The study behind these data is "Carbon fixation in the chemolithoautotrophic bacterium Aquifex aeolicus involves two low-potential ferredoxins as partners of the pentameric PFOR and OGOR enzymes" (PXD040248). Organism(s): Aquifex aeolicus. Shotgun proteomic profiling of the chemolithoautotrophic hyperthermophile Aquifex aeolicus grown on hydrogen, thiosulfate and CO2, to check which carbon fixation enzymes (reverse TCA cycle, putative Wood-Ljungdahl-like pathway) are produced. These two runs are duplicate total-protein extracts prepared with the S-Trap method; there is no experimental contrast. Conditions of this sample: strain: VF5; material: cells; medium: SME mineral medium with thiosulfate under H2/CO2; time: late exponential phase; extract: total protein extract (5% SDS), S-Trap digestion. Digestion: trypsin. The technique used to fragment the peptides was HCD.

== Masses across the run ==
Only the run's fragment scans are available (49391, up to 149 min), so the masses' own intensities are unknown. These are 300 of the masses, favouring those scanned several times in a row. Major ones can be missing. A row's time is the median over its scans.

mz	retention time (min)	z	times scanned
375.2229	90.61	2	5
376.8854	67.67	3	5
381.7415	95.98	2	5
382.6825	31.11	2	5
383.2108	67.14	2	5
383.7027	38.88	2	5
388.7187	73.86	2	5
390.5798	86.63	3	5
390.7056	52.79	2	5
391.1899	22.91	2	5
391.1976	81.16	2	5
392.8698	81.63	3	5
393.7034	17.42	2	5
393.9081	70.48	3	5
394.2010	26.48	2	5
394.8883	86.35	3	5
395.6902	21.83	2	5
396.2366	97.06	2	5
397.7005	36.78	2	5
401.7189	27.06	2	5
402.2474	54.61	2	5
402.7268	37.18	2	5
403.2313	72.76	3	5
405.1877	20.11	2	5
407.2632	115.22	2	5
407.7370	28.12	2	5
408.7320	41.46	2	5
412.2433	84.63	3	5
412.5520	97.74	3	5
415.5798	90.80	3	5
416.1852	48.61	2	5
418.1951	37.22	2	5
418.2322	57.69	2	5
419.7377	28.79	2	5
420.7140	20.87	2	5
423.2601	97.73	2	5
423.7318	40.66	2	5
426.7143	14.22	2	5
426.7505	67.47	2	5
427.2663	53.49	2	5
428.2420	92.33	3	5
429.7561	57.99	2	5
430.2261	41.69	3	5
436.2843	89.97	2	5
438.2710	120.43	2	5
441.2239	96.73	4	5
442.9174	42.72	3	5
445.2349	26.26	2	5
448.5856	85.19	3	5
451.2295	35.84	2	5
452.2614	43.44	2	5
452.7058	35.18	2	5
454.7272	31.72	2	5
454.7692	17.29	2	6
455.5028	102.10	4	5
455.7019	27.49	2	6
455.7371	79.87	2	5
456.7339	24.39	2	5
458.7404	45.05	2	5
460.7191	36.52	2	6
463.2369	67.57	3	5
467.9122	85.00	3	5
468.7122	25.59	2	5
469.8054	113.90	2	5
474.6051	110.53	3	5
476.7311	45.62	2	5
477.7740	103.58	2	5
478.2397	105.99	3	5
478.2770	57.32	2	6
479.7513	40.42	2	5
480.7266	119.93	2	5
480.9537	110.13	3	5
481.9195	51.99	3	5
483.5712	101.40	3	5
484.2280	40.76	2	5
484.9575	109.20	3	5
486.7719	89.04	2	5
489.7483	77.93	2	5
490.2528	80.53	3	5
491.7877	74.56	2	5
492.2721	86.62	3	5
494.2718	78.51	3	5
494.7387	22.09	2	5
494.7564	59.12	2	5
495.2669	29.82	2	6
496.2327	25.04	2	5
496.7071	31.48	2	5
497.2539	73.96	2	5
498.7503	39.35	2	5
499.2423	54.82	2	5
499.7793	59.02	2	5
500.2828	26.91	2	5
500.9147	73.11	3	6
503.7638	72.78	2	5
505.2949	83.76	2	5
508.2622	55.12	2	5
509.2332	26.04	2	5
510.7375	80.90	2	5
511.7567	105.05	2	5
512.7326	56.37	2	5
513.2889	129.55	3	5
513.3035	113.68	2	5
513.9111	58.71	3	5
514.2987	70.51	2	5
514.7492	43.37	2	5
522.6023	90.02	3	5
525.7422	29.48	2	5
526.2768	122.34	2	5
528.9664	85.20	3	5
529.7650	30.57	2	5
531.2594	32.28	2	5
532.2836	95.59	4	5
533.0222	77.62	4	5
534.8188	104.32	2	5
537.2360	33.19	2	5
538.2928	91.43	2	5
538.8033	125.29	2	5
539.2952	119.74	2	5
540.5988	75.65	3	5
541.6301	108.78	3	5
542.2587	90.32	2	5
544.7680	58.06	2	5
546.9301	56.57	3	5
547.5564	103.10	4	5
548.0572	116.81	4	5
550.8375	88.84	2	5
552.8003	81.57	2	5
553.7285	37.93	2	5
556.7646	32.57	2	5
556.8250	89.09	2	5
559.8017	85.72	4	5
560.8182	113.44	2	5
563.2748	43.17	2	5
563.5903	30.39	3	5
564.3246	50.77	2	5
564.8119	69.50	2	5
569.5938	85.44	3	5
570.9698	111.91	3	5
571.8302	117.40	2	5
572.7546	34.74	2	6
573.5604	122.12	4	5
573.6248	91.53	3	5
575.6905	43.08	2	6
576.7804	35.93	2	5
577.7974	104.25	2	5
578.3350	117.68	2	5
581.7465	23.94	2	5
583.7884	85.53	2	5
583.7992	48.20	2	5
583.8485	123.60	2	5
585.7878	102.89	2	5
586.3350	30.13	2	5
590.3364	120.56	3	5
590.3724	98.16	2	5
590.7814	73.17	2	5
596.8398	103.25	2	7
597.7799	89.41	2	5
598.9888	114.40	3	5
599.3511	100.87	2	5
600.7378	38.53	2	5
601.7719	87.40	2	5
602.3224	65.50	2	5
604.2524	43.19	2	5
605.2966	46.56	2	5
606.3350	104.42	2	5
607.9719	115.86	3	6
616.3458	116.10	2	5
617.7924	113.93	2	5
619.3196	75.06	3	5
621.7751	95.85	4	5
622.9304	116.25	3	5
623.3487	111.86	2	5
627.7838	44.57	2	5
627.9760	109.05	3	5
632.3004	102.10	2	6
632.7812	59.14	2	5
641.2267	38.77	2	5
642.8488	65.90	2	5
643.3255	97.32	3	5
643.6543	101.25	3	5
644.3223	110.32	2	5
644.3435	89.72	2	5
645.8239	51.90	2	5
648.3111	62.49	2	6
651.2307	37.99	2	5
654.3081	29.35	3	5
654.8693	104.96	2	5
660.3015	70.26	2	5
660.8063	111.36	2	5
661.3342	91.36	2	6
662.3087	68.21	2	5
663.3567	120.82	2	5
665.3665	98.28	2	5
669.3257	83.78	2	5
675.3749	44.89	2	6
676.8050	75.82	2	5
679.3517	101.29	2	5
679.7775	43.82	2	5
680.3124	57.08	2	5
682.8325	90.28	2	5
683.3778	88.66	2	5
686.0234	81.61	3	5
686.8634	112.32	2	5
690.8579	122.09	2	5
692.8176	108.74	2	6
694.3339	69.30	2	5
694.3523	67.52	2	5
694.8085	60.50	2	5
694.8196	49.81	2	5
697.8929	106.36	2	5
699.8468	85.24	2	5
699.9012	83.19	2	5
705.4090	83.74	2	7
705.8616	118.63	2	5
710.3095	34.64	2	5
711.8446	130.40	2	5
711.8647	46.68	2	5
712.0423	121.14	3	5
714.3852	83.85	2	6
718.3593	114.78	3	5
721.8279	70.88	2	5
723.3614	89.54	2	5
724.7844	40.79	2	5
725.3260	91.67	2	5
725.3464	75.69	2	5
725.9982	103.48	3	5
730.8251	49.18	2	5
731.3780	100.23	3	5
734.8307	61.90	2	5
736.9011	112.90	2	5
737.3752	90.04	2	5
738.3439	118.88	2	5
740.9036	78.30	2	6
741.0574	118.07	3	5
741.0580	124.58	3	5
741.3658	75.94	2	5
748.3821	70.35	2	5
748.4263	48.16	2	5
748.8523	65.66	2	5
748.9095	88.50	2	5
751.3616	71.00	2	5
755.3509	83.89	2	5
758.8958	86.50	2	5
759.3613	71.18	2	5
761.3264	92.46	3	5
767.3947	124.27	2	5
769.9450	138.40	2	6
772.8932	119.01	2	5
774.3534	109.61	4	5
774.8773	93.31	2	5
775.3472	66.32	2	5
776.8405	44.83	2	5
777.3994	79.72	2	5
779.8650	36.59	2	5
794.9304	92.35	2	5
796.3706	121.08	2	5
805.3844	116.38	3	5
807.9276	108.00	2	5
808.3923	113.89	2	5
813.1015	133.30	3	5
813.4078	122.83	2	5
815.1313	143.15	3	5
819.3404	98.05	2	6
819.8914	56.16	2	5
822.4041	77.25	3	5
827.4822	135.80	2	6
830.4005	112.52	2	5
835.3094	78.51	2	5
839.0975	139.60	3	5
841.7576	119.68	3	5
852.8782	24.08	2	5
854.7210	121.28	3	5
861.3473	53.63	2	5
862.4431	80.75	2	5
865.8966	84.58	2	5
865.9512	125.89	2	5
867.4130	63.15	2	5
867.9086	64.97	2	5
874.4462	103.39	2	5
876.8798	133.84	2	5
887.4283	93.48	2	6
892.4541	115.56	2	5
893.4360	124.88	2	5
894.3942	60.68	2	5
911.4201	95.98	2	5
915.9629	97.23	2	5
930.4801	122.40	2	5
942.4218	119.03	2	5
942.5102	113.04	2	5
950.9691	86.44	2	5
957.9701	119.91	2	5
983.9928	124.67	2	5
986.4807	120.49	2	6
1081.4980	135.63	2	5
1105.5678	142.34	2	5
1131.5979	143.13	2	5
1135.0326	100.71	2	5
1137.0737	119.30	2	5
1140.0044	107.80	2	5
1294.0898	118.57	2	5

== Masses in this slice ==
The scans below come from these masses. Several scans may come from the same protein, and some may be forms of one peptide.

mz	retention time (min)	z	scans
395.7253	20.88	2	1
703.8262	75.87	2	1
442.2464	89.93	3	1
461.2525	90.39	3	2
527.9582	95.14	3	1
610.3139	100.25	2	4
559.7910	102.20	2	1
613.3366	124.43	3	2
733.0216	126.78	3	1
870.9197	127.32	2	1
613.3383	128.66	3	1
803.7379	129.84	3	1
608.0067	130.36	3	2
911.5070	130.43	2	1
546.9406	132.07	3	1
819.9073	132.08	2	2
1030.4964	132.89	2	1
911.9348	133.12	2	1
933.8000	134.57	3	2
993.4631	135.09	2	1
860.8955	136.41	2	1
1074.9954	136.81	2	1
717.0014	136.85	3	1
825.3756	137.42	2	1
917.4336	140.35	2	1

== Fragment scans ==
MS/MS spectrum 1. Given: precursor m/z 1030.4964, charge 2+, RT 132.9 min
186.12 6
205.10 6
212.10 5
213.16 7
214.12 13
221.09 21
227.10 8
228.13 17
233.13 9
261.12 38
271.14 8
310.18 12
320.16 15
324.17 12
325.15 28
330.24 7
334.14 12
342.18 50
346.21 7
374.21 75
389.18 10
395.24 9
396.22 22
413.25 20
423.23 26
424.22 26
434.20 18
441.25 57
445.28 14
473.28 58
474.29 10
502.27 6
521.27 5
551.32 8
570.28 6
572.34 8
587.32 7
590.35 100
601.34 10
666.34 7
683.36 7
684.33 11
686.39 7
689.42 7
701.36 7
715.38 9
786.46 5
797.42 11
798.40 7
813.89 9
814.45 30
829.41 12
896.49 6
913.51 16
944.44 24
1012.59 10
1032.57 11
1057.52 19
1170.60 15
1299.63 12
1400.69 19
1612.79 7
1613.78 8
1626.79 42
Explained peaks:
* 221.09 = b2+
* 271.14 = GVN internal
* 310.18 = y2+
* 320.16 = b3+
* 434.20 = b4+
* 551.32 = y4+
* 570.28 = PETEL internal
* 666.34 = y5+
* 813.89 = y13++
* 829.41 = y6+
* 944.44 = y7+
* 1057.52 = y8+
* 1170.60 = y9+
* 1400.69 = y11+
* 1626.79 = y13+
Leading candidate: YGVNPETELIDYDQLYK - 99%

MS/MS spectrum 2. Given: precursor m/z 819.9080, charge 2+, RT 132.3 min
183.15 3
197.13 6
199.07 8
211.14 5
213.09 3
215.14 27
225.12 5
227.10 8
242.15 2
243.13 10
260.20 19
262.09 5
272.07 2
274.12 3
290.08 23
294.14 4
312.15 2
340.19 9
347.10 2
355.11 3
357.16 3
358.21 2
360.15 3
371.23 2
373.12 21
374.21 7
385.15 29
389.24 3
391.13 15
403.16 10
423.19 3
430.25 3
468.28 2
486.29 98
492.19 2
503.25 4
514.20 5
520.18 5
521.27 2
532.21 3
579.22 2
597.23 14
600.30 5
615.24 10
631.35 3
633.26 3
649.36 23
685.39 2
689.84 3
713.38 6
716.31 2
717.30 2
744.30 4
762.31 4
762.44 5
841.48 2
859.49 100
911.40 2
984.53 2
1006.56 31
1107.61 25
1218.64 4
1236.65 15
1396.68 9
Explained peaks:
* 183.15 = PL-CO internal
* 211.14 = PL internal
* 215.14 = a2+
* 225.12 = b2-H2O+
* 227.10 = PE internal
* 243.13 = b2+
* 260.20 = y2+
* 262.09 = C[Carbamidomethyl]E-CO internal
* 272.07 = C[Carbamidomethyl]E-H2O internal
* 274.12 = LC[Carbamidomethyl] internal
* 290.08 = C[Carbamidomethyl]E internal
* 340.19 = PEL internal
* 371.23 = y3-H2O+
* 373.12 = C[Carbamidomethyl]ET-H2O internal
* 374.21 = PLY internal
* 385.15 = b3-H2O+
* 389.24 = y3+
* 391.13 = C[Carbamidomethyl]ET internal
* 403.16 = b3+
* 430.25 = y7++
* 468.28 = y4-H2O+
* 486.29 = y4+
* 503.25 = LYPE internal
* 514.20 = b4-H2O+
* 521.27 = FPLY internal
* 532.21 = b4+
* 600.30 = PLYPE internal
* 615.24 = b5-H2O+
* 631.35 = y5-H2O+
* 633.26 = b5+
* 649.36 = y5+
* 689.84 = y11-H2O++
* 713.38 = PLYPEL internal
* 762.31 = b6-H2O+
* 762.44 = y6+
* 841.48 = y7-H2O+
* 859.49 = y7+
* 1006.56 = y8+
* 1107.61 = y9+
* 1218.64 = y10-H2O+
* 1236.65 = y10+
* 1396.68 = y11+
Leading candidate: ELC[Carbamidomethyl]ETFPLYPELK - 99%

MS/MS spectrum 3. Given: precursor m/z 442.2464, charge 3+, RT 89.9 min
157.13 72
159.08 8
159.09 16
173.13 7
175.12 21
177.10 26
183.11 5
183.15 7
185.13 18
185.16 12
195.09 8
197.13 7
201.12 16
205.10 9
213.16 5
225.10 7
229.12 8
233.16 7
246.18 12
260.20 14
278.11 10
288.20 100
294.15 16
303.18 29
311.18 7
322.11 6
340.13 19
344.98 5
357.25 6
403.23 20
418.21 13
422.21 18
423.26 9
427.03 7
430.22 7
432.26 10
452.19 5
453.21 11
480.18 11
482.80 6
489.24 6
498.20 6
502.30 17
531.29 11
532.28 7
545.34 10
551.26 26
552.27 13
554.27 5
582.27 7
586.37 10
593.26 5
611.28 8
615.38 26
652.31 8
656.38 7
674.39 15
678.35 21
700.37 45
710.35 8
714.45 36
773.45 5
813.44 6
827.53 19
Explained peaks:
* 159.08 = b2+
* 175.12 = y1+
* 288.20 = y2+
* 322.11 = DSH-H2O internal
* 340.13 = DSH internal
* 403.23 = y3+
* 453.21 = DSHI internal
* 480.18 = b5-H2O+
* 482.80 = y8++
* 498.20 = b5+
* 502.30 = y4+
* 593.26 = b6-H2O+
* 611.28 = b6+
* 615.38 = y5+
* 710.35 = b7+
* 714.45 = y6+
* 827.53 = y7+
Leading candidate: GTDSHIVLVDLR - 99%

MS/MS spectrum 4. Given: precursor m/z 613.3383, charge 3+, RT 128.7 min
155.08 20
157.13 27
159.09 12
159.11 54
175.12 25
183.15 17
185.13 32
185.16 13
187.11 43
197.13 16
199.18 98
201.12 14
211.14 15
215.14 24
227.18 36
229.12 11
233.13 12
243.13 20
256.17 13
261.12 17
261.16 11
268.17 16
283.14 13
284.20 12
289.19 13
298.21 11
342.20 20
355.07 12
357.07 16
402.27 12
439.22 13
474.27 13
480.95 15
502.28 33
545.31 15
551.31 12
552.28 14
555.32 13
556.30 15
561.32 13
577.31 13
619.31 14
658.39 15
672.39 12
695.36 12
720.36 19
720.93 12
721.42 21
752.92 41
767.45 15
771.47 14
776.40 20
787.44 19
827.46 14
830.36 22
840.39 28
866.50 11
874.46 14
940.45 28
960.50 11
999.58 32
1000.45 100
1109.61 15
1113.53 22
Explained peaks:
* 159.11 = a2+
* 187.11 = b2+
* 201.12 = y2-NH3+
* 289.19 = y3+
* 402.27 = y4+
* 502.28 = y15+++
* 555.32 = y11++
* 752.92 = y15++
* 1109.61 = y11+
Leading candidate: SVFPGIQGGPLM[Oxidation]HVIAAK - 90%

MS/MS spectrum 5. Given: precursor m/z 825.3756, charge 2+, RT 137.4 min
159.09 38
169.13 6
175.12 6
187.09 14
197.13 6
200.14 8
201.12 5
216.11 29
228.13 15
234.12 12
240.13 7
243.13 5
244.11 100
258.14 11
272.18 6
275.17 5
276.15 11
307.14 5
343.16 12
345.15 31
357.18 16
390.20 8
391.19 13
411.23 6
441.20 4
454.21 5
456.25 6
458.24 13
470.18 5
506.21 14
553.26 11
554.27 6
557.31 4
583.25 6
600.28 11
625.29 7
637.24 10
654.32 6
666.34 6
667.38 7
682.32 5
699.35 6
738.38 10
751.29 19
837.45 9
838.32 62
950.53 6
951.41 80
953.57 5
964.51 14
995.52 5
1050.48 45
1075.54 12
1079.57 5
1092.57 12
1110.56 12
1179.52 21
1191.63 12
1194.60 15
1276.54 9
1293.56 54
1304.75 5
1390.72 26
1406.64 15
Explained peaks:
* 159.09 = imm W
* 200.14 = IN-CO internal
* 201.12 = LS internal
* 216.11 = a2+
* 228.13 = IN internal
* 244.11 = b2+
* 258.14 = y2-H2O+
* 276.15 = y2+
* 343.16 = NEV internal
* 454.21 = b4-NH3+
* 506.21 = y4+
* 583.25 = b5-NH3+
* 600.28 = b5+
* 637.24 = y5+
* 682.32 = b6-NH3+
* 699.35 = b6+
* 751.29 = y6+
* 838.32 = y7+
* 951.41 = y8+
* 1050.48 = y9+
* 1179.52 = y10+
* 1276.54 = y11-NH3+
* 1293.56 = y11+
* 1406.64 = y12+
Leading candidate: GWINEVLSNMDDEK - 99%

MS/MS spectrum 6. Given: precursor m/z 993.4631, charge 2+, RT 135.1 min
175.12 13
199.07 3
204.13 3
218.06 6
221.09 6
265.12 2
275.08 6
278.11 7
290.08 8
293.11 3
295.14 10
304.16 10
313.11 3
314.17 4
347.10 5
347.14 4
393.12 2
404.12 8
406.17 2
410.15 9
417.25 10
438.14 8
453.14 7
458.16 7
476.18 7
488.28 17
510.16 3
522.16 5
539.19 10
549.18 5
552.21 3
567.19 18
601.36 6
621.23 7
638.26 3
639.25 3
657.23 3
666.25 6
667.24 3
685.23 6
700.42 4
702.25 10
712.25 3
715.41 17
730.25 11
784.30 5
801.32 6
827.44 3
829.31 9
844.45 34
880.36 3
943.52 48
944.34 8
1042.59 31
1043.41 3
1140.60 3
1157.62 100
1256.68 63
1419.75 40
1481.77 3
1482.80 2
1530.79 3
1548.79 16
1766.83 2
Explained peaks:
* 175.12 = y1+
* 218.06 = GC[Carbamidomethyl] internal
* 221.09 = b2+
* 265.12 = EY-CO internal
* 275.08 = GGC[Carbamidomethyl] internal
* 278.11 = b3+
* 290.08 = C[Carbamidomethyl]E internal
* 293.11 = EY internal
* 304.16 = y2+
* 314.17 = VDV internal
* 347.10 = GC[Carbamidomethyl]E internal
* 404.12 = GGC[Carbamidomethyl]E internal
* 410.15 = a4+
* 417.25 = y3+
* 438.14 = b4+
* 453.14 = C[Carbamidomethyl]EY internal
* 488.28 = y4+
* 510.16 = GC[Carbamidomethyl]EY internal
* 539.19 = a5+
* 549.18 = b5-H2O+
* 552.21 = C[Carbamidomethyl]EYV internal
* 567.19 = b5+
* 601.36 = y5+
* 702.25 = a6+
* 712.25 = b6-H2O+
* 715.41 = y6+
* 730.25 = b6+
* 801.32 = a7+
* 829.31 = b7+
* 844.45 = y7+
* 943.52 = y8+
* 944.34 = b8+
* 1042.59 = y9+
* 1043.41 = b9+
* 1140.60 = y10-NH3+
* 1157.62 = y10+
* 1256.68 = y11+
* 1419.75 = y12+
* 1530.79 = y13-H2O+
* 1548.79 = y13+
Leading candidate: YGGC[Carbamidomethyl]EYVDVVENLAIER - 99%

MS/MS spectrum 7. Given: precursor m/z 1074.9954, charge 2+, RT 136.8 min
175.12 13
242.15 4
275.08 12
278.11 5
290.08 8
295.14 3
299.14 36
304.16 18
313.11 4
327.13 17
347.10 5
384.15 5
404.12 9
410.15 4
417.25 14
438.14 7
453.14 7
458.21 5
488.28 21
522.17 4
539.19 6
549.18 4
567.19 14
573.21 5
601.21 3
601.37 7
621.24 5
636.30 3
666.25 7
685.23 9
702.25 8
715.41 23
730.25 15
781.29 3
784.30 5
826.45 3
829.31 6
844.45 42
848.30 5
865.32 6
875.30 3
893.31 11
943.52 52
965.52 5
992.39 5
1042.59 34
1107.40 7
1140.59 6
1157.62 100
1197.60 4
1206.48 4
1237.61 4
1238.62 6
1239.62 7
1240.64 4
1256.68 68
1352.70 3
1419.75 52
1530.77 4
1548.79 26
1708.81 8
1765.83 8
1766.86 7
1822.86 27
Against scan 6, this peptide measures about 163.06 Da heavier. Recurring here: scan 6's y6+, y7+, y8+, y9+, y10+, y11+, y12+ and y13+. Moved by the same mass: scan 6's b2+ to 384.15 (b3+ here), b4+ to 601.21 (b5+ here), b5+ to 730.25 (b6+ here), b6+ to 893.31 (b7+ here), b7+ to 992.39 (b8+ here).
Explained peaks:
* 175.12 = y1+
* 275.08 = GGC[Carbamidomethyl] internal
* 278.11 = YGG internal
* 290.08 = C[Carbamidomethyl]E internal
* 299.14 = a2+
* 304.16 = y2+
* 327.13 = b2+
* 347.10 = GC[Carbamidomethyl]E internal
* 384.15 = b3+
* 404.12 = GGC[Carbamidomethyl]E internal
* 417.25 = y3+
* 438.14 = YGGC[Carbamidomethyl] internal
* 453.14 = C[Carbamidomethyl]EY internal
* 488.28 = y4+
* 573.21 = a5+
* 601.21 = b5+
* 601.37 = y5+
* 702.25 = a6+
* 715.41 = y6+
* 730.25 = b6+
* 826.45 = y7-H2O+
* 844.45 = y7+
* 875.30 = b7-H2O+
* 893.31 = b7+
* 943.52 = y8+
* 992.39 = b8+
* 1042.59 = y9+
* 1107.40 = b9+
* 1140.59 = y10-NH3+
* 1157.62 = y10+
* 1206.48 = b10+
* 1256.68 = y11+
* 1419.75 = y12+
* 1530.77 = y13-H2O+
* 1548.79 = y13+
* 1708.81 = y14+
* 1765.83 = y15+
* 1822.86 = y16+
Leading candidate: YYGGC[Carbamidomethyl]EYVDVVENLAIER - 99%

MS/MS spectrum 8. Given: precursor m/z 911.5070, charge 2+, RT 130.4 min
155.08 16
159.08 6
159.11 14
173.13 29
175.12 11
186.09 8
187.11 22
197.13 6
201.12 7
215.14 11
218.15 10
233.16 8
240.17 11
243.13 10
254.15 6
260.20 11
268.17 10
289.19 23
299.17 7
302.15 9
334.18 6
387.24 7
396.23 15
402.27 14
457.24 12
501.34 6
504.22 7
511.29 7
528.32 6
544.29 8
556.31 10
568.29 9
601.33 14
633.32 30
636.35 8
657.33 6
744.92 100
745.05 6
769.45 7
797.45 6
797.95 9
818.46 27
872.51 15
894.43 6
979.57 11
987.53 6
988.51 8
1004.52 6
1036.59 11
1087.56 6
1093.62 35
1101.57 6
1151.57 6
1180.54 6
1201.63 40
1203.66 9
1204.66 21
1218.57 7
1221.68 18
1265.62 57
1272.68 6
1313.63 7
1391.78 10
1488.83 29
Against scan 4, the neutral mass is about 15.99 Da lighter. The peaks in common include scan 4's b2+, y3+ and y4+. Moved by the same mass, divided by the ion's charge: scan 4's y11+ to 1093.62, y15++ to 744.92.
Explained peaks:
* 155.08 = PG internal
* 159.11 = a2+
* 186.09 = QG internal
* 187.11 = b2+
* 201.12 = y2-NH3+
* 218.15 = y2+
* 268.17 = PGI internal
* 289.19 = y3+
* 299.17 = GIQ internal
* 302.15 = FPG internal
* 334.18 = b3+
* 396.23 = PGIQ internal
* 402.27 = y4+
* 501.34 = y5+
* 601.33 = b6+
* 744.92 = y15++
* 769.45 = y7+
* 818.46 = y16++
* 979.57 = y9+
* 1036.59 = y10+
* 1093.62 = y11+
* 1204.66 = y12-NH3+
* 1221.68 = y12+
* 1391.78 = y14+
* 1488.83 = y15+
Leading candidate: SVFPGIQGGPLMHVIAAK - 99%

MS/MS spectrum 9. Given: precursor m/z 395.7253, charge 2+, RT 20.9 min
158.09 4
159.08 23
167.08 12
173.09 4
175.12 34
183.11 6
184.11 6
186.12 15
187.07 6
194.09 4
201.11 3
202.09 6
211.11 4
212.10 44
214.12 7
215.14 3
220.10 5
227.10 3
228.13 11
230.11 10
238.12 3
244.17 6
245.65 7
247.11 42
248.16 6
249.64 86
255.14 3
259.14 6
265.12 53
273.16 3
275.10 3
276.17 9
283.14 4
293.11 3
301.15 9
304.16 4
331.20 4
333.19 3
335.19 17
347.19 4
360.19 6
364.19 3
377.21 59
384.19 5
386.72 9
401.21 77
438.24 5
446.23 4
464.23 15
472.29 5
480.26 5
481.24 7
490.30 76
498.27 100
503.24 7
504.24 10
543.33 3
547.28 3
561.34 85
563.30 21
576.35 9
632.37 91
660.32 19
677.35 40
Explained peaks:
* 158.09 = y1-NH3+
* 159.08 = b2+
* 173.09 = TA internal
* 175.12 = y1+
* 212.10 = b3-H2O+
* 215.14 = LT internal
* 230.11 = b3+
* 245.65 = y4++
* 259.14 = y2-NH3+
* 273.16 = a4+
* 276.17 = y2+
* 283.14 = b4-H2O+
* 301.15 = b4+
* 360.19 = y3-NH3+
* 377.21 = y3+
* 386.72 = precursor-H2O++
* 472.29 = y4-H2O+
* 490.30 = y4+
* 543.33 = y5-H2O+
* 561.34 = y5+
* 632.37 = y6+
Leading candidate: GTAALTTR - 99%

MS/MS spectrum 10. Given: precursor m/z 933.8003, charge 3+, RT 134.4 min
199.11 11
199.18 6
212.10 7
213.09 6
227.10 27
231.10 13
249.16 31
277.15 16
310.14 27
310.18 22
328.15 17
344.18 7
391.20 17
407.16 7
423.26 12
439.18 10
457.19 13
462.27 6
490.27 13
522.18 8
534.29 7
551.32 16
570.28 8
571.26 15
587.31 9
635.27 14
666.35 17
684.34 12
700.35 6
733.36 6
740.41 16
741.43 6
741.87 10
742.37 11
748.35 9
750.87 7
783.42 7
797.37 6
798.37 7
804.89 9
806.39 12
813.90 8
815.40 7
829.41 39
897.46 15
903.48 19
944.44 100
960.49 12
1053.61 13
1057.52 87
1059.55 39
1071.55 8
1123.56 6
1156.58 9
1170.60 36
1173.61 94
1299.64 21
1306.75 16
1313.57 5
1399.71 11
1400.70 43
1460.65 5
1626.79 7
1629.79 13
Relative to scan 1, this peptide measures about 739.40 Da heavier. Recurring here: scan 1's y5+, y6+, y7+, y8+, y9+, y11+, y13+ and y13++. Shifted by that mass: scan 1's b2+ to 960.49 (b8+ here), b3+ to 1059.55 (b9+ here), b4+ to 1173.61 (b10+ here).
Explained peaks:
* 199.11 = PE-CO internal
* 212.10 = NP internal
* 213.09 = ET-H2O internal
* 227.10 = PE internal
* 231.10 = ET internal
* 249.16 = a2+
* 277.15 = b2+
* 310.14 = PET-H2O internal
* 310.18 = y2+
* 328.15 = PET internal
* 344.18 = TEL internal
* 391.20 = b3+
* 407.16 = YDQ internal
* 423.26 = y3+
* 462.27 = a4+
* 490.27 = b4+
* 522.18 = DYDQ internal
* 534.29 = y4-NH3+
* 551.32 = y4+
* 570.28 = PETEL internal
* 587.31 = b10++
* 666.35 = y5+
* 700.35 = b12++
* 740.41 = b6+
* 741.87 = b13-H2O++
* 742.37 = b13-NH3++
* 750.87 = b13++
* 804.89 = y13-H2O++
* 806.39 = b14-H2O++
* 813.90 = y13++
* 815.40 = b14++
* 829.41 = y6+
* 903.48 = b7+
* 944.44 = y7+
* 960.49 = b8+
* 1057.52 = y8+
* 1059.55 = b9+
* 1156.58 = b10-NH3+
* 1170.60 = y9+
* 1173.61 = b10+
* 1299.64 = y10+
* 1399.71 = b12+
* 1400.70 = y11+
* 1626.79 = y13+
* 1629.79 = b14+
Leading candidate: LYNVIHYGVNPETELIDYDQLYK - 99%

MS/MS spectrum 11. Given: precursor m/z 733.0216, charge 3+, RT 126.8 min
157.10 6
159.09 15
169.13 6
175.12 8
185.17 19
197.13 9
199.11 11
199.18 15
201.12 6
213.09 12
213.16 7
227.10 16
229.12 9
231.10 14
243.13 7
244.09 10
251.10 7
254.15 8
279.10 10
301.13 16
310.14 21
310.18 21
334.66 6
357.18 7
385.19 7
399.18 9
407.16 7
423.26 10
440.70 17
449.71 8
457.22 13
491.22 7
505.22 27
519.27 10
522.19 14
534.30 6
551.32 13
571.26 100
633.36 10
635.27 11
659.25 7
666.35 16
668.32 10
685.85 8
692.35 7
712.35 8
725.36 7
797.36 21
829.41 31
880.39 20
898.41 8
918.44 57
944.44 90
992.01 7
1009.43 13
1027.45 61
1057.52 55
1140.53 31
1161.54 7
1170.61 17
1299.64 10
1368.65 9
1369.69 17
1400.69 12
Against scan 1, this peptide measures about 137.06 Da heavier. Shared peaks include scan 1's y2+, y4+, y5+, y6+, y7+, y8+, y9+ and y11+. Shifted by that mass: that scan's b3+ to 457.22 (b4+ here), b4+ to 571.26 (b5+ here).
Explained peaks:
* 157.10 = GV internal
* 199.11 = PE-CO internal
* 201.12 = ID-CO internal
* 213.09 = ET-H2O internal
* 227.10 = PE internal
* 229.12 = ID internal
* 231.10 = ET internal
* 243.13 = EL internal
* 244.09 = DQ internal
* 251.10 = DY-CO internal
* 279.10 = DY internal
* 301.13 = b2+
* 310.18 = y2+
* 334.66 = b6++
* 357.18 = DQL internal
* 399.18 = b7++
* 407.16 = YDQ internal
* 423.26 = y3+
* 440.70 = b8-H2O++
* 449.71 = b8++
* 457.22 = b4+
* 505.22 = b9-H2O++
* 522.19 = DYDQ internal
* 534.30 = y4-NH3+
* 551.32 = y4+
* 571.26 = b5+
* 666.35 = y5+
* 668.32 = b6+
* 797.36 = b7+
* 829.41 = y6+
* 880.39 = b8-H2O+
* 898.41 = b8+
* 944.44 = y7+
* 1009.43 = b9-H2O+
* 1027.45 = b9+
* 1057.52 = y8+
* 1140.53 = b10+
* 1170.61 = y9+
* 1299.64 = y10+
* 1368.65 = b12+
* 1400.69 = y11+
Leading candidate: HYGVNPETELIDYDQLYK - 99%

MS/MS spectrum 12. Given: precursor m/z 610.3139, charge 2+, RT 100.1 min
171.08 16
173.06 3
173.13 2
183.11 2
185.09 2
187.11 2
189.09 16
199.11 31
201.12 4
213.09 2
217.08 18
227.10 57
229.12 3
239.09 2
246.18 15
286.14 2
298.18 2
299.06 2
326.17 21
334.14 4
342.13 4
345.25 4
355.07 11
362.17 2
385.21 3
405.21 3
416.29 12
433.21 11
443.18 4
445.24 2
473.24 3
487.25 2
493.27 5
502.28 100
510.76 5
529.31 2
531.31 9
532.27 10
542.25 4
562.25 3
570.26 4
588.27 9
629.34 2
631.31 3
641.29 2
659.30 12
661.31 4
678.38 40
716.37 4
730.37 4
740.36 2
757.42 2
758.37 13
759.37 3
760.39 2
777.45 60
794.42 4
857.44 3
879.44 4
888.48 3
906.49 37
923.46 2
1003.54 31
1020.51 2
Explained peaks:
* 185.09 = DP-CO internal
* 189.09 = a2+
* 199.11 = PE-CO internal
* 201.12 = EV-CO internal
* 213.09 = DP internal
* 217.08 = b2+
* 227.10 = PE internal
* 229.12 = EV internal
* 246.18 = y2+
* 286.14 = a3+
* 326.17 = PEV internal
* 334.14 = FDA internal
* 342.13 = DPE internal
* 345.25 = y3+
* 362.17 = VFD internal
* 385.21 = DAVV internal
* 416.29 = y4+
* 433.21 = VFDA internal
* 443.18 = b4+
* 473.24 = PEVF internal
* 493.27 = y9-H2O++
* 502.28 = y9++
* 531.31 = y5+
* 588.27 = PEVFD internal
* 659.30 = PEVFDA internal
* 678.38 = y6+
* 777.45 = y7+
* 888.48 = y8-H2O+
* 906.49 = y8+
* 1003.54 = y9+
Leading candidate: TDPEVFDAVVK - 99%

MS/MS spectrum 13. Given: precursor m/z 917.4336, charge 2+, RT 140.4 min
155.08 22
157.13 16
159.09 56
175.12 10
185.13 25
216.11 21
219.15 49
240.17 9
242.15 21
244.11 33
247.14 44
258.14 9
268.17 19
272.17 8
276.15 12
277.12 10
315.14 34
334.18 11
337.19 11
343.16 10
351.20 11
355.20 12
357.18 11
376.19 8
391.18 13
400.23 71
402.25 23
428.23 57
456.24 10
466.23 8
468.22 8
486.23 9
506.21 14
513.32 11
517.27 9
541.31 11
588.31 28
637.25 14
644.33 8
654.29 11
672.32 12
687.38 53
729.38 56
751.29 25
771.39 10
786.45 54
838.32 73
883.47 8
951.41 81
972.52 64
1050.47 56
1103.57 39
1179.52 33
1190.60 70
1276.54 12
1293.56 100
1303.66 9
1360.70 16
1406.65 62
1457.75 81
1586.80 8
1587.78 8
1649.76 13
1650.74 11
Compared with scan 5, the neutral mass is about 184.12 Da heavier. Shared peaks include that scan's y5+, y6+, y7+, y8+, y9+, y10+, y11+ and y12+. Moved by the same mass: scan 5's b2+ to 428.23 (b4+ here), b6+ to 883.47 (b8+ here).
Explained peaks:
* 157.13 = a2+
* 159.09 = imm W
* 185.13 = b2+
* 216.11 = GW-CO internal
* 242.15 = b3+
* 244.11 = GW internal
* 258.14 = y2-H2O+
* 276.15 = y2+
* 315.14 = AGW internal
* 343.16 = NEV internal
* 391.18 = y3+
* 400.23 = a4+
* 428.23 = b4+
* 456.24 = INEV internal
* 506.21 = y4+
* 513.32 = a5+
* 541.31 = b5+
* 637.25 = y5+
* 751.29 = y6+
* 838.32 = y7+
* 883.47 = b8+
* 951.41 = y8+
* 1050.47 = y9+
* 1179.52 = y10+
* 1276.54 = y11-NH3+
* 1293.56 = y11+
* 1406.65 = y12+
Leading candidate: IAGWINEVLSNMDDEK - 99%
Probable co-eluting peptide: VFEPGLSMWVVADNIR (2+, m/z 916.97): y1+ 175.12, b2+ 247.14, b3+ 376.19, y3+ 402.25, y4+ 517.27, y5+ 588.31, y6+ 687.38, y7+ 786.45, y8+ 972.52, y9+ 1103.57, y10+ 1190.60, y12+ 1360.70, y13+ 1457.75, y14+ 1586.80

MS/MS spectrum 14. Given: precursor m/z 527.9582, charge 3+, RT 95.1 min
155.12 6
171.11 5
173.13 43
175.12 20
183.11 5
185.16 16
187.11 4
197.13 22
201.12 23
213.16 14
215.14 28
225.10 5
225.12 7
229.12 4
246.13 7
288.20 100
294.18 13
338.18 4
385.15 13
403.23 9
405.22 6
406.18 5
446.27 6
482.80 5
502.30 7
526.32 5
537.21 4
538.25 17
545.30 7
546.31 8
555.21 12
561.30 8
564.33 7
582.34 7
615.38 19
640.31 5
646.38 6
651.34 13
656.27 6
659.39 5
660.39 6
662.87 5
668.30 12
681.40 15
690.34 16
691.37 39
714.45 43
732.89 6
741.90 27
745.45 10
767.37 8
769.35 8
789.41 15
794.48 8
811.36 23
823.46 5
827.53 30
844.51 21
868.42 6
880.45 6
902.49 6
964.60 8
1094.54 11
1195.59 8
Relative to scan 3, the neutral mass is about 257.14 Da heavier. Recurring here: scan 3's y1+, y2+, y3+, y4+, y5+, y6+, y7+ and y8++. Shifted by that mass: scan 3's b6+ to 868.42 (b9+ here).
Explained peaks:
* 173.13 = a2+
* 175.12 = y1+
* 183.11 = b2-H2O+
* 185.16 = IV-CO internal
* 201.12 = b2+
* 213.16 = IV internal
* 225.10 = SH internal
* 229.12 = DL internal
* 288.20 = y2+
* 338.18 = SHI internal
* 403.23 = y3+
* 482.80 = y8++
* 502.30 = y4+
* 526.32 = y9++
* 615.38 = y5+
* 662.87 = y12++
* 691.37 = y13++
* 714.45 = y6+
* 732.89 = y14-H2O++
* 741.90 = y14++
* 827.53 = y7+
* 868.42 = b9+
* 964.60 = y8+
Leading candidate: VTGGTDSHIVLVDLR - 99%

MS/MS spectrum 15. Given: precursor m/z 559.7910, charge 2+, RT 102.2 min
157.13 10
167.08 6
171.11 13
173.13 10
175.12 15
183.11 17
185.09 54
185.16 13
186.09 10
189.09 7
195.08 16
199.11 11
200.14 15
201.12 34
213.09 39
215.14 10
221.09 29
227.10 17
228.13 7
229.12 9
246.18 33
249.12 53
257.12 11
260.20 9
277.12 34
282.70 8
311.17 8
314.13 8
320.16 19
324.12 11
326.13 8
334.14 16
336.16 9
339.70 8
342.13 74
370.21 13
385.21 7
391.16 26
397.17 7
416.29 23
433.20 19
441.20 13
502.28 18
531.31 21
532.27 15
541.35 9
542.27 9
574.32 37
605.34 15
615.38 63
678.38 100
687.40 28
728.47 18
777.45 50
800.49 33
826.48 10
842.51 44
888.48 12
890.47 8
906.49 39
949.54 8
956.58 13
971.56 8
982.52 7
Compared with scan 12, the neutral mass is about 101.05 Da lighter. Recurring here: scan 12's y2+, y4+, y5+, y6+, y7+, y8+ and y9++. Moved by the same mass: that scan's b4+ to 342.13 (b3+ here).
Explained peaks:
* 185.09 = a2+
* 195.08 = b2-H2O+
* 213.09 = b2+
* 246.18 = y2+
* 314.13 = a3+
* 324.12 = b3-H2O+
* 334.14 = FDA internal
* 339.70 = y6++
* 342.13 = b3+
* 385.21 = DAVV internal
* 416.29 = y4+
* 441.20 = b4+
* 502.28 = y9++
* 531.31 = y5+
* 678.38 = y6+
* 777.45 = y7+
* 888.48 = y8-H2O+
* 906.49 = y8+
Leading candidate: DPEVFDAVVK - 99%

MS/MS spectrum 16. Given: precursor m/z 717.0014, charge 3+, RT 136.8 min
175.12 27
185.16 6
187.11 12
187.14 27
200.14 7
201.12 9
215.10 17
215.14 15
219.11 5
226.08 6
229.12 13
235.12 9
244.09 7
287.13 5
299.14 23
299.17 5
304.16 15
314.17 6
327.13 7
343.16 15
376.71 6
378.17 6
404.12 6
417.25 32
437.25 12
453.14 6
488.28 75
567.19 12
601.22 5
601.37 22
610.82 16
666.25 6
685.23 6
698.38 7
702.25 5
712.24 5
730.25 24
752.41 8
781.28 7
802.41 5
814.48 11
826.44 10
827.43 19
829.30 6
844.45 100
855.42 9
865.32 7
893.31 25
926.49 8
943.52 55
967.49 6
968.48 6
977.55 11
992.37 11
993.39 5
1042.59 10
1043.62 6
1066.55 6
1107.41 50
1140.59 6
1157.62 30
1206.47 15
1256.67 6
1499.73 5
Same neutral mass as scan 7, in a different charge state and at about the same time. The peaks in common include scan 7's y3+, y4+, y5+, y7+, y8+, y9+, y10+ and y11+.
Explained peaks:
* 175.12 = y1+
* 187.11 = VD-CO internal
* 201.12 = VE-CO internal
* 215.10 = VD internal
* 226.08 = EN-H2O internal
* 229.12 = VE internal
* 244.09 = EN internal
* 287.13 = y2-NH3+
* 299.14 = a2+
* 299.17 = NLA internal
* 304.16 = y2+
* 314.17 = VDV internal
* 327.13 = b2+
* 343.16 = VEN internal
* 378.17 = YVD internal
* 404.12 = GGC[Carbamidomethyl]E internal
* 417.25 = y3+
* 453.14 = C[Carbamidomethyl]EY internal
* 488.28 = y4+
* 601.37 = y5+
* 698.38 = y6-NH3+
* 702.25 = a6+
* 712.24 = b6-H2O+
* 730.25 = b6+
* 826.44 = y7-H2O+
* 827.43 = y7-NH3+
* 844.45 = y7+
* 865.32 = a7+
* 893.31 = b7+
* 926.49 = y8-NH3+
* 943.52 = y8+
* 1042.59 = y9+
* 1107.41 = b9+
* 1140.59 = y10-NH3+
* 1157.62 = y10+
* 1206.47 = b10+
* 1256.67 = y11+
Leading candidate: YYGGC[Carbamidomethyl]EYVDVVENLAIER - 99%

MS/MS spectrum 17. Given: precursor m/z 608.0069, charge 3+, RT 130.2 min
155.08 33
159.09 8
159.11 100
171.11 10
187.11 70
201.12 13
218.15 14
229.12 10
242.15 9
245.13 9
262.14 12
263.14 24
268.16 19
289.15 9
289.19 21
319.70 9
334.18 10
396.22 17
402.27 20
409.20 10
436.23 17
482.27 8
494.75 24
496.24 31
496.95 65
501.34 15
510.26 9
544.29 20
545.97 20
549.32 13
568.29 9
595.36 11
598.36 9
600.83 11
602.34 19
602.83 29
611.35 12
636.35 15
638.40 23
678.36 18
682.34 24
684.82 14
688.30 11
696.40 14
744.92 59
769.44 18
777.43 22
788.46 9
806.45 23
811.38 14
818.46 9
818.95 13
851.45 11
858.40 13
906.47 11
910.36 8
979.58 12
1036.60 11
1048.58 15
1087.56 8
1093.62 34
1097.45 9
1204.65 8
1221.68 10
The same neutral mass as scan 8, at another charge and at about the same time. Recurring here: that scan's y5+, y7+, y9+, y10+, y11+, y12+, y15++ and y16++.
Explained peaks:
* 155.08 = PG internal
* 159.11 = a2+
* 171.11 = GI internal
* 187.11 = b2+
* 201.12 = y2-NH3+
* 218.15 = y2+
* 242.15 = IQ internal
* 245.13 = FP internal
* 268.16 = PGI internal
* 289.19 = y3+
* 319.70 = y6++
* 334.18 = b3+
* 396.22 = PGIQ internal
* 402.27 = y4+
* 496.95 = y15+++
* 501.34 = y5+
* 510.26 = PGIQGG internal
* 545.97 = y16+++
* 602.34 = precursor-NH3+++
* 602.83 = y12-NH3++
* 611.35 = y12++
* 638.40 = y6+
* 696.40 = y14++
* 744.92 = y15++
* 769.44 = y7+
* 818.46 = y16++
* 818.95 = y16++ isotope
* 979.58 = y9+
* 1036.60 = y10+
* 1093.62 = y11+
* 1204.65 = y12-NH3+
* 1221.68 = y12+
Leading candidate: SVFPGIQGGPLMHVIAAK - 99%
Probable co-eluting peptide: RPVEIPNLEVEIGFGR (3+, m/z 609.00): y4+ 436.23, b4+ 482.27, y5+ 549.32, b5+ 595.36, y6+ 678.36, y7+ 777.43, b7+ 806.45, y8+ 906.47, b9+ 1048.58

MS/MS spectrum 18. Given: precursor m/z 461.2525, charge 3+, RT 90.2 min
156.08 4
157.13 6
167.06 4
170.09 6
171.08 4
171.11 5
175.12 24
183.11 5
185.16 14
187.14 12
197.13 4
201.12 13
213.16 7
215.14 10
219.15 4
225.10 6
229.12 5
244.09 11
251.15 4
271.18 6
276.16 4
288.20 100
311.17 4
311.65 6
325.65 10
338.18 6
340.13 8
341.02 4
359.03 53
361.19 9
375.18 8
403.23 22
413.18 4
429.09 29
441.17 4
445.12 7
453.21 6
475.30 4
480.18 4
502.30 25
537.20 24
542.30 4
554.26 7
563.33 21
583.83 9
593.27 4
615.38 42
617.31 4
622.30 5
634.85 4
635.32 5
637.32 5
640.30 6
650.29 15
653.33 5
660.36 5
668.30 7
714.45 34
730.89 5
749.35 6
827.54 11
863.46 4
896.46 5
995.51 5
Relative to scan 3, this peptide measures about 57.02 Da heavier. Recurring here: that scan's y1+, y2+, y3+, y4+, y5+, y6+ and y7+. Shifted by that mass: that scan's b6+ to 668.30 (b7+ here).
Explained peaks:
* 175.12 = y1+
* 185.16 = IV-CO internal
* 201.12 = DL-CO internal
* 213.16 = IV internal
* 225.10 = SH internal
* 229.12 = DL internal
* 251.15 = HI internal
* 271.18 = y2-NH3+
* 288.20 = y2+
* 325.65 = b7-H2O++
* 338.18 = SHI internal
* 340.13 = DSH internal
* 375.18 = b8-H2O++
* 403.23 = y3+
* 441.17 = TDSH internal
* 453.21 = DSHI internal
* 502.30 = y4+
* 537.20 = b6-H2O+
* 583.83 = y10++
* 615.38 = y5+
* 640.30 = a7+
* 650.29 = b7-H2O+
* 668.30 = b7+
* 714.45 = y6+
* 749.35 = b8-H2O+
* 827.54 = y7+
Leading candidate: GGTDSHIVLVDLR - 99%

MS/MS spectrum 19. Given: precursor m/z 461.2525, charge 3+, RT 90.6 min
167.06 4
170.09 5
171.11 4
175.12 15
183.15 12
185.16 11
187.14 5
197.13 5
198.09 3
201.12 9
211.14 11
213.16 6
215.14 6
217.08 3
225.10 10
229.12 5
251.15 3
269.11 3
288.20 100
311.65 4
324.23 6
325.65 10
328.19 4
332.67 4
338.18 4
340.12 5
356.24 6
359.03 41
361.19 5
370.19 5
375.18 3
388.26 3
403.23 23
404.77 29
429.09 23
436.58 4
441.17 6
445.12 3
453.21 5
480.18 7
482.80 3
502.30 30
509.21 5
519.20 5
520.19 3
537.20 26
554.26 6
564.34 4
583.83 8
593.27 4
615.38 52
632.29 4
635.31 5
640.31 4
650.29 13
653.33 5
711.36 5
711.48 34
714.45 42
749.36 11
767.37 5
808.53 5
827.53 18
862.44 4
The same precursor as scan 18 and at about the same time. The peaks in common include scan 18's y1+, y2+, y3+, y4+, y5+, y6+, y7+ and y10++.
Explained peaks:
* 175.12 = y1+
* 185.16 = IV-CO internal
* 198.09 = b3-H2O+
* 201.12 = DL-CO internal
* 213.16 = IV internal
* 217.08 = TD internal
* 225.10 = SH internal
* 229.12 = DL internal
* 251.15 = HI internal
* 269.11 = b6-H2O++
* 288.20 = y2+
* 325.65 = b7-H2O++
* 328.19 = LVD internal
* 338.18 = SHI internal
* 340.12 = DSH internal
* 375.18 = b8-H2O++
* 403.23 = y3+
* 441.17 = TDSH internal
* 453.21 = DSHI internal
* 482.80 = y8++
* 502.30 = y4+
* 537.20 = b6-H2O+
* 583.83 = y10++
* 615.38 = y5+
* 650.29 = b7-H2O+
* 714.45 = y6+
* 749.36 = b8-H2O+
* 767.37 = b8+
* 827.53 = y7+
* 862.44 = b9-H2O+
Leading candidate: GGTDSHIVLVDLR - 99%

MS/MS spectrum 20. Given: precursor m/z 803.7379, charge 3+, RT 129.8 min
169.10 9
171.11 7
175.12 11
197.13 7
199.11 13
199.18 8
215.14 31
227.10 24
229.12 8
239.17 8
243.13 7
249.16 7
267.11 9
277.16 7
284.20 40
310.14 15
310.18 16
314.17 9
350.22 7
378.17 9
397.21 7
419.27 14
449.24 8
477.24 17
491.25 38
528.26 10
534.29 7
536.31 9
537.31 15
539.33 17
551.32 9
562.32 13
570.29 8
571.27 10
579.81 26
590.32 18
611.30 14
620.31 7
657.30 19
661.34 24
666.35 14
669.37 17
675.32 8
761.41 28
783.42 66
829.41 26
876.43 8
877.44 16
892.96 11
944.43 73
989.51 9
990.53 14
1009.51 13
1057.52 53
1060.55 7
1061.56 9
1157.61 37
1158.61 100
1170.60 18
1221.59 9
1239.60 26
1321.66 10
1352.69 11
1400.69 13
Relative to scan 11, this peptide measures about 212.15 Da heavier. The peaks in common include scan 11's y2+, y4+, y5+, y6+, y7+, y8+, y9+ and y11+. Moved by the same mass: that scan's b4+ to 669.37 (b6+ here), b5+ to 783.42 (b7+ here), b7+ to 1009.51 (b9+ here), b9+ to 1239.60 (b11+ here), b10+ to 1352.69 (b12+ here).
Explained peaks:
* 310.18 = y2+
* 350.22 = b3+
* 534.29 = y4-NH3+
* 551.32 = y4+
* 611.30 = b11-H2O++
* 620.31 = b11++
* 666.35 = y5+
* 669.37 = b6+
* 783.42 = b7+
* 829.41 = y6+
* 944.43 = y7+
* 1009.51 = b9+
* 1057.52 = y8+
* 1170.60 = y9+
* 1221.59 = b11-H2O+
* 1239.60 = b11+
* 1352.69 = b12+
* 1400.69 = y11+
Leading candidate: VIHYGVNPETELIDYDQLYK - 99%

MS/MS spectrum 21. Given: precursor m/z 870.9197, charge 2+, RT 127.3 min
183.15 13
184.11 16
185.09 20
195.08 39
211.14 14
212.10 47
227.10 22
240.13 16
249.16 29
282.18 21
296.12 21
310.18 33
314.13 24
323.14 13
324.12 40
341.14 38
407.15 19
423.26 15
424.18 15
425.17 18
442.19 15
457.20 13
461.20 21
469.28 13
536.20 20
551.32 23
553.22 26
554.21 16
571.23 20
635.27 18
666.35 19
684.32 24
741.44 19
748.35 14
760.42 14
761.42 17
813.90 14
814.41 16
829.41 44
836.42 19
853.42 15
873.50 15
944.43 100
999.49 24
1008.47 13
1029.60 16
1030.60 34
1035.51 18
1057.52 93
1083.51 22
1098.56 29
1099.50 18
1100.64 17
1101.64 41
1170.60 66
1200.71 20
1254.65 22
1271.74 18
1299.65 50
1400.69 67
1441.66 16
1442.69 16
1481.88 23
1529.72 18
Compared with scan 1, this peptide measures about 319.15 Da lighter. Recurring here: scan 1's y4+, y5+, y6+, y7+, y8+, y9+, y11+ and y13++.
Explained peaks:
* 184.11 = a2+
* 195.08 = b2-NH3+
* 212.10 = b2+
* 227.10 = PE internal
* 310.18 = y2+
* 323.14 = b3-H2O+
* 324.12 = b3-NH3+
* 341.14 = b3+
* 407.15 = YDQ internal
* 423.26 = y3+
* 424.18 = b4-H2O+
* 425.17 = b4-NH3+
* 442.19 = b4+
* 457.20 = PETE internal
* 551.32 = y4+
* 553.22 = b5-H2O+
* 554.21 = b5-NH3+
* 571.23 = b5+
* 666.35 = y5+
* 684.32 = b6+
* 813.90 = y13++
* 814.41 = y13++ isotope
* 829.41 = y6+
* 944.43 = y7+
* 1057.52 = y8+
* 1170.60 = y9+
* 1299.65 = y10+
* 1400.69 = y11+
* 1529.72 = y12+
Leading candidate: NPETELIDYDQLYK - 99%

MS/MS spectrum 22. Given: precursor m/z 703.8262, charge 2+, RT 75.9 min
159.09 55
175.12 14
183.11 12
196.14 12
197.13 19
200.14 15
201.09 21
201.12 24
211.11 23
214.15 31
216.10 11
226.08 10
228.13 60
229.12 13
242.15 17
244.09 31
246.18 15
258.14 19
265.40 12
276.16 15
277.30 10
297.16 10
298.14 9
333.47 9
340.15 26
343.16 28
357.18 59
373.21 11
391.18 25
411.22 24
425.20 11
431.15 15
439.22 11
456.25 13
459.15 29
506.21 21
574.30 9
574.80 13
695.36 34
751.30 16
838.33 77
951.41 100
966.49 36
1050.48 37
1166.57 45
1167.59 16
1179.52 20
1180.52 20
Relative to scan 5, this peptide measures about 243.10 Da lighter. Recurring here: that scan's y2+, y4+, y6+, y7+, y8+, y9+ and y10+. Moved by the same mass: that scan's b5+ to 357.18 (b3+ here), b6+ to 456.25 (b4+ here).
Explained peaks:
* 183.11 = LS-H2O internal
* 200.14 = a2+
* 201.12 = LS internal
* 211.11 = b2-NH3+
* 216.10 = NE-CO internal
* 226.08 = NE-H2O internal
* 228.13 = b2+
* 229.12 = EV internal
* 244.09 = NE internal
* 258.14 = y2-H2O+
* 276.16 = y2+
* 340.15 = b3-NH3+
* 343.16 = NEV internal
* 357.18 = b3+
* 391.18 = y3+
* 439.22 = b4-NH3+
* 456.25 = b4+
* 506.21 = y4+
* 751.30 = y6+
* 838.33 = y7+
* 951.41 = y8+
* 1050.48 = y9+
* 1179.52 = y10+
* 1180.52 = y10+ isotope
Leading candidate: INEVLSNMDDEK - 99%

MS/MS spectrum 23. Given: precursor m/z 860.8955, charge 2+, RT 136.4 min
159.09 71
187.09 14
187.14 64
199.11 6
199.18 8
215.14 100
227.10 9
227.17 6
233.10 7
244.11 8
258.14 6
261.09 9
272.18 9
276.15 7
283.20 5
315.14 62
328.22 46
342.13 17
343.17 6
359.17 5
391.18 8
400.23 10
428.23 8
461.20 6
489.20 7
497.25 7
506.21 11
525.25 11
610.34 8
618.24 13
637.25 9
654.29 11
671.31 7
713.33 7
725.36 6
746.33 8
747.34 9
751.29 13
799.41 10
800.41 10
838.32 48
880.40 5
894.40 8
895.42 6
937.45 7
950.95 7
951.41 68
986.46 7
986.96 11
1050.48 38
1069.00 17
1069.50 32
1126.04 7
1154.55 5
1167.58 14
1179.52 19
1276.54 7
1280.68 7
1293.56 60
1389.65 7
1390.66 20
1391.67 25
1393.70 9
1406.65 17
Against scan 5, this peptide measures about 71.04 Da heavier. The peaks in common include scan 5's y5+, y6+, y7+, y8+, y9+, y10+, y11+ and y12+. Moved by the same mass: that scan's b2+ to 315.14 (b3+ here), b5+ to 671.31 (b6+ here).
Explained peaks:
* 159.09 = imm W
* 258.14 = y2-H2O+
* 276.15 = y2+
* 315.14 = b3+
* 391.18 = y3+
* 400.23 = a4+
* 428.23 = b4+
* 506.21 = y4+
* 525.25 = b5-NH3+
* 637.25 = y5+
* 654.29 = b6-NH3+
* 671.31 = b6+
* 751.29 = y6+
* 838.32 = y7+
* 951.41 = y8+
* 1050.48 = y9+
* 1179.52 = y10+
* 1276.54 = y11-NH3+
* 1293.56 = y11+
* 1406.65 = y12+
Leading candidate: AGWINEVLSNMDDEK - 99%

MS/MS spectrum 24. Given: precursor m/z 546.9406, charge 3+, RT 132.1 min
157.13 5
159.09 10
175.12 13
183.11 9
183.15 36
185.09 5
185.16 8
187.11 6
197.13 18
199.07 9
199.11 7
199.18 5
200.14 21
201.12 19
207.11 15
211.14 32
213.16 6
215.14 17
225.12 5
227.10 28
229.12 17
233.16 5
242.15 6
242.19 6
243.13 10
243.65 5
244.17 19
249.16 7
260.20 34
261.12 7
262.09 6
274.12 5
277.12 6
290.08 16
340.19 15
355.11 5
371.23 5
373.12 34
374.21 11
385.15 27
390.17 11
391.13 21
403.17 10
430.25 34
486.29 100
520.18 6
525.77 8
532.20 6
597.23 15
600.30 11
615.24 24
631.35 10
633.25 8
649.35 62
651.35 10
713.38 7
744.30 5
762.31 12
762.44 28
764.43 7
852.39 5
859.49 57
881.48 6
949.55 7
The same neutral mass as scan 2, in a different charge state and at about the same time. Recurring here: scan 2's b4+, b5+, y2+, y4+, y5+, y6+, y7+ and y7++.
Explained peaks:
* 183.15 = PL-CO internal
* 199.11 = PE-CO internal
* 211.14 = PL internal
* 215.14 = a2+
* 225.12 = b2-H2O+
* 227.10 = PE internal
* 242.19 = y2-H2O+
* 243.13 = b2+
* 243.65 = y4++
* 260.20 = y2+
* 261.12 = YP internal
* 262.09 = C[Carbamidomethyl]E-CO internal
* 274.12 = LC[Carbamidomethyl] internal
* 290.08 = C[Carbamidomethyl]E internal
* 340.19 = PEL internal
* 371.23 = y3-H2O+
* 373.12 = C[Carbamidomethyl]ET-H2O internal
* 374.21 = PLY internal
* 385.15 = b3-H2O+
* 390.17 = YPE internal
* 391.13 = C[Carbamidomethyl]ET internal
* 403.17 = b3+
* 430.25 = y7++
* 486.29 = y4+
* 532.20 = b4+
* 600.30 = PLYPE internal
* 615.24 = b5-H2O+
* 631.35 = y5-H2O+
* 633.25 = b5+
* 649.35 = y5+
* 713.38 = PLYPEL internal
* 762.31 = b6-H2O+
* 762.44 = y6+
* 859.49 = y7+
Leading candidate: ELC[Carbamidomethyl]ETFPLYPELK - 99%

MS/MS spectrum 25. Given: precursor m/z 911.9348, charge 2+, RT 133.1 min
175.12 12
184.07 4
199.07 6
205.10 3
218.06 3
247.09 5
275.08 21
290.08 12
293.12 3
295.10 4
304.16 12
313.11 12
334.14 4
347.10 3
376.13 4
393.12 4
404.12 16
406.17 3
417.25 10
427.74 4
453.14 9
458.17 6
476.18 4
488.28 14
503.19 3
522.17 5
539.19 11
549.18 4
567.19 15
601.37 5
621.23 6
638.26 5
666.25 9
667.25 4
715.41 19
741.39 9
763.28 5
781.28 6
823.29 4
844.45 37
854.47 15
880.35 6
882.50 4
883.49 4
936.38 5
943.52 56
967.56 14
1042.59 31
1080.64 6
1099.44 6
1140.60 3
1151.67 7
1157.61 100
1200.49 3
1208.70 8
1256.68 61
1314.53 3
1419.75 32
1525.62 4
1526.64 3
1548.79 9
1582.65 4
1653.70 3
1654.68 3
Against scan 6, this peptide measures about 163.06 Da lighter. Shared peaks include that scan's y6+, y7+, y8+, y9+, y10+, y11+, y12+ and y13+. Moved by the same mass: scan 6's b4+ to 275.08 (b3+ here), b5+ to 404.12 (b4+ here), b6+ to 567.19 (b5+ here), b7+ to 666.25 (b6+ here), b8+ to 781.28 (b7+ here).
Explained peaks:
* 175.12 = y1+
* 218.06 = GC[Carbamidomethyl] internal
* 247.09 = a3+
* 275.08 = b3+
* 290.08 = C[Carbamidomethyl]E internal
* 293.12 = EY internal
* 304.16 = y2+
* 347.10 = GC[Carbamidomethyl]E internal
* 376.13 = a4+
* 404.12 = b4+
* 417.25 = y3+
* 453.14 = C[Carbamidomethyl]EY internal
* 488.28 = y4+
* 539.19 = a5+
* 549.18 = b5-H2O+
* 567.19 = b5+
* 601.37 = y5+
* 638.26 = a6+
* 666.25 = b6+
* 715.41 = y6+
* 763.28 = b7-H2O+
* 781.28 = b7+
* 844.45 = y7+
* 880.35 = b8+
* 943.52 = y8+
* 1042.59 = y9+
* 1140.60 = y10-NH3+
* 1157.61 = y10+
* 1256.68 = y11+
* 1419.75 = y12+
* 1548.79 = y13+
Leading candidate: GGC[Carbamidomethyl]EYVDVVENLAIER - 99%

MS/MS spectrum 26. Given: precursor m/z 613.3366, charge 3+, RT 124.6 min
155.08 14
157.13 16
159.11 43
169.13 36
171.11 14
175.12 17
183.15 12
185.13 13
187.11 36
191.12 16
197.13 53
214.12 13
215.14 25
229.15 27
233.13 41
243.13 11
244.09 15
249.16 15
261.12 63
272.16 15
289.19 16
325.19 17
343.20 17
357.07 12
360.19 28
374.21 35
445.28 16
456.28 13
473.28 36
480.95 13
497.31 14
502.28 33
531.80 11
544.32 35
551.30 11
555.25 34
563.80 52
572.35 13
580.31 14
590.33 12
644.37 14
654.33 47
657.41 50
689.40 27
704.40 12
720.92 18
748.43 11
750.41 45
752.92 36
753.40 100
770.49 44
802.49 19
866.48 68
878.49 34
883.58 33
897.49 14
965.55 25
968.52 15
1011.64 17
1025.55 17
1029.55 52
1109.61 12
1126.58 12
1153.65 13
The same precursor as scan 4, but 4 min earlier. Recurring here: that scan's b2+, y3+, y11+, y15++ and y15+++.
Explained peaks:
* 159.11 = a2+
* 187.11 = b2+
* 272.16 = y3-NH3+
* 289.19 = y3+
* 502.28 = y15+++
* 551.30 = y16+++
* 704.40 = y14++
* 720.92 = y15-CH4SO++
* 752.92 = y15++
* 1109.61 = y11+
Leading candidate: SVFPGIQGGPLM[Oxidation]HVIAAK - 90%

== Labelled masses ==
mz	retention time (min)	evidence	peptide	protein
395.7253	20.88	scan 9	GTAALTTR	glyA
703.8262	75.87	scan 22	INEVLSNMDDEK	glyA
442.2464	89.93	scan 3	GTDSHIVLVDLR	glyA
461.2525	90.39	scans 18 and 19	GGTDSHIVLVDLR	glyA
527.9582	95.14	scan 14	VTGGTDSHIVLVDLR	glyA
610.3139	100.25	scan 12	TDPEVFDAVVK	glyA
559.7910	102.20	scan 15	DPEVFDAVVK	glyA
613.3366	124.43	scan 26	SVFPGIQGGPLM[Oxidation]HVIAAK	glyA
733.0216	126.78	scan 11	HYGVNPETELIDYDQLYK	glyA
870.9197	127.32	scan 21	NPETELIDYDQLYK	glyA
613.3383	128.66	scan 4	SVFPGIQGGPLM[Oxidation]HVIAAK	glyA
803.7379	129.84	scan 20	VIHYGVNPETELIDYDQLYK	glyA
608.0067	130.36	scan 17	SVFPGIQGGPLMHVIAAK	glyA
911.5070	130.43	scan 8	SVFPGIQGGPLMHVIAAK	glyA
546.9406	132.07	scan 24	ELC[Carbamidomethyl]ETFPLYPELK	glyA
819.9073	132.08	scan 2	ELC[Carbamidomethyl]ETFPLYPELK	glyA
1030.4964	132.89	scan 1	YGVNPETELIDYDQLYK	glyA
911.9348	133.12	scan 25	GGC[Carbamidomethyl]EYVDVVENLAIER	glyA
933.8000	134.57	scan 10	LYNVIHYGVNPETELIDYDQLYK	glyA
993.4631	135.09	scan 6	YGGC[Carbamidomethyl]EYVDVVENLAIER	glyA
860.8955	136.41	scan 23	AGWINEVLSNMDDEK	glyA
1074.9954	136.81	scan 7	YYGGC[Carbamidomethyl]EYVDVVENLAIER	glyA
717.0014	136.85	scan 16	YYGGC[Carbamidomethyl]EYVDVVENLAIER	glyA
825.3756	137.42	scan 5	GWINEVLSNMDDEK	glyA
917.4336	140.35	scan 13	IAGWINEVLSNMDDEK	glyA

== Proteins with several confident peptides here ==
- Scans 1, 2, 3, 4, 5, 6, 7, 8, 9, 10, 11, 12, 13, 14, 15, 16, 17, 18, 19, 20, 21, 22, 23, 24, 25 and 26: 20 peptides of Serine hydroxymethyltransferase (glyA, O66776). These scans cover residues 7-17, 60-77, 135-157, 249-266, 304-318, 359-366, 376-391 and 402-414 of its 428 residues.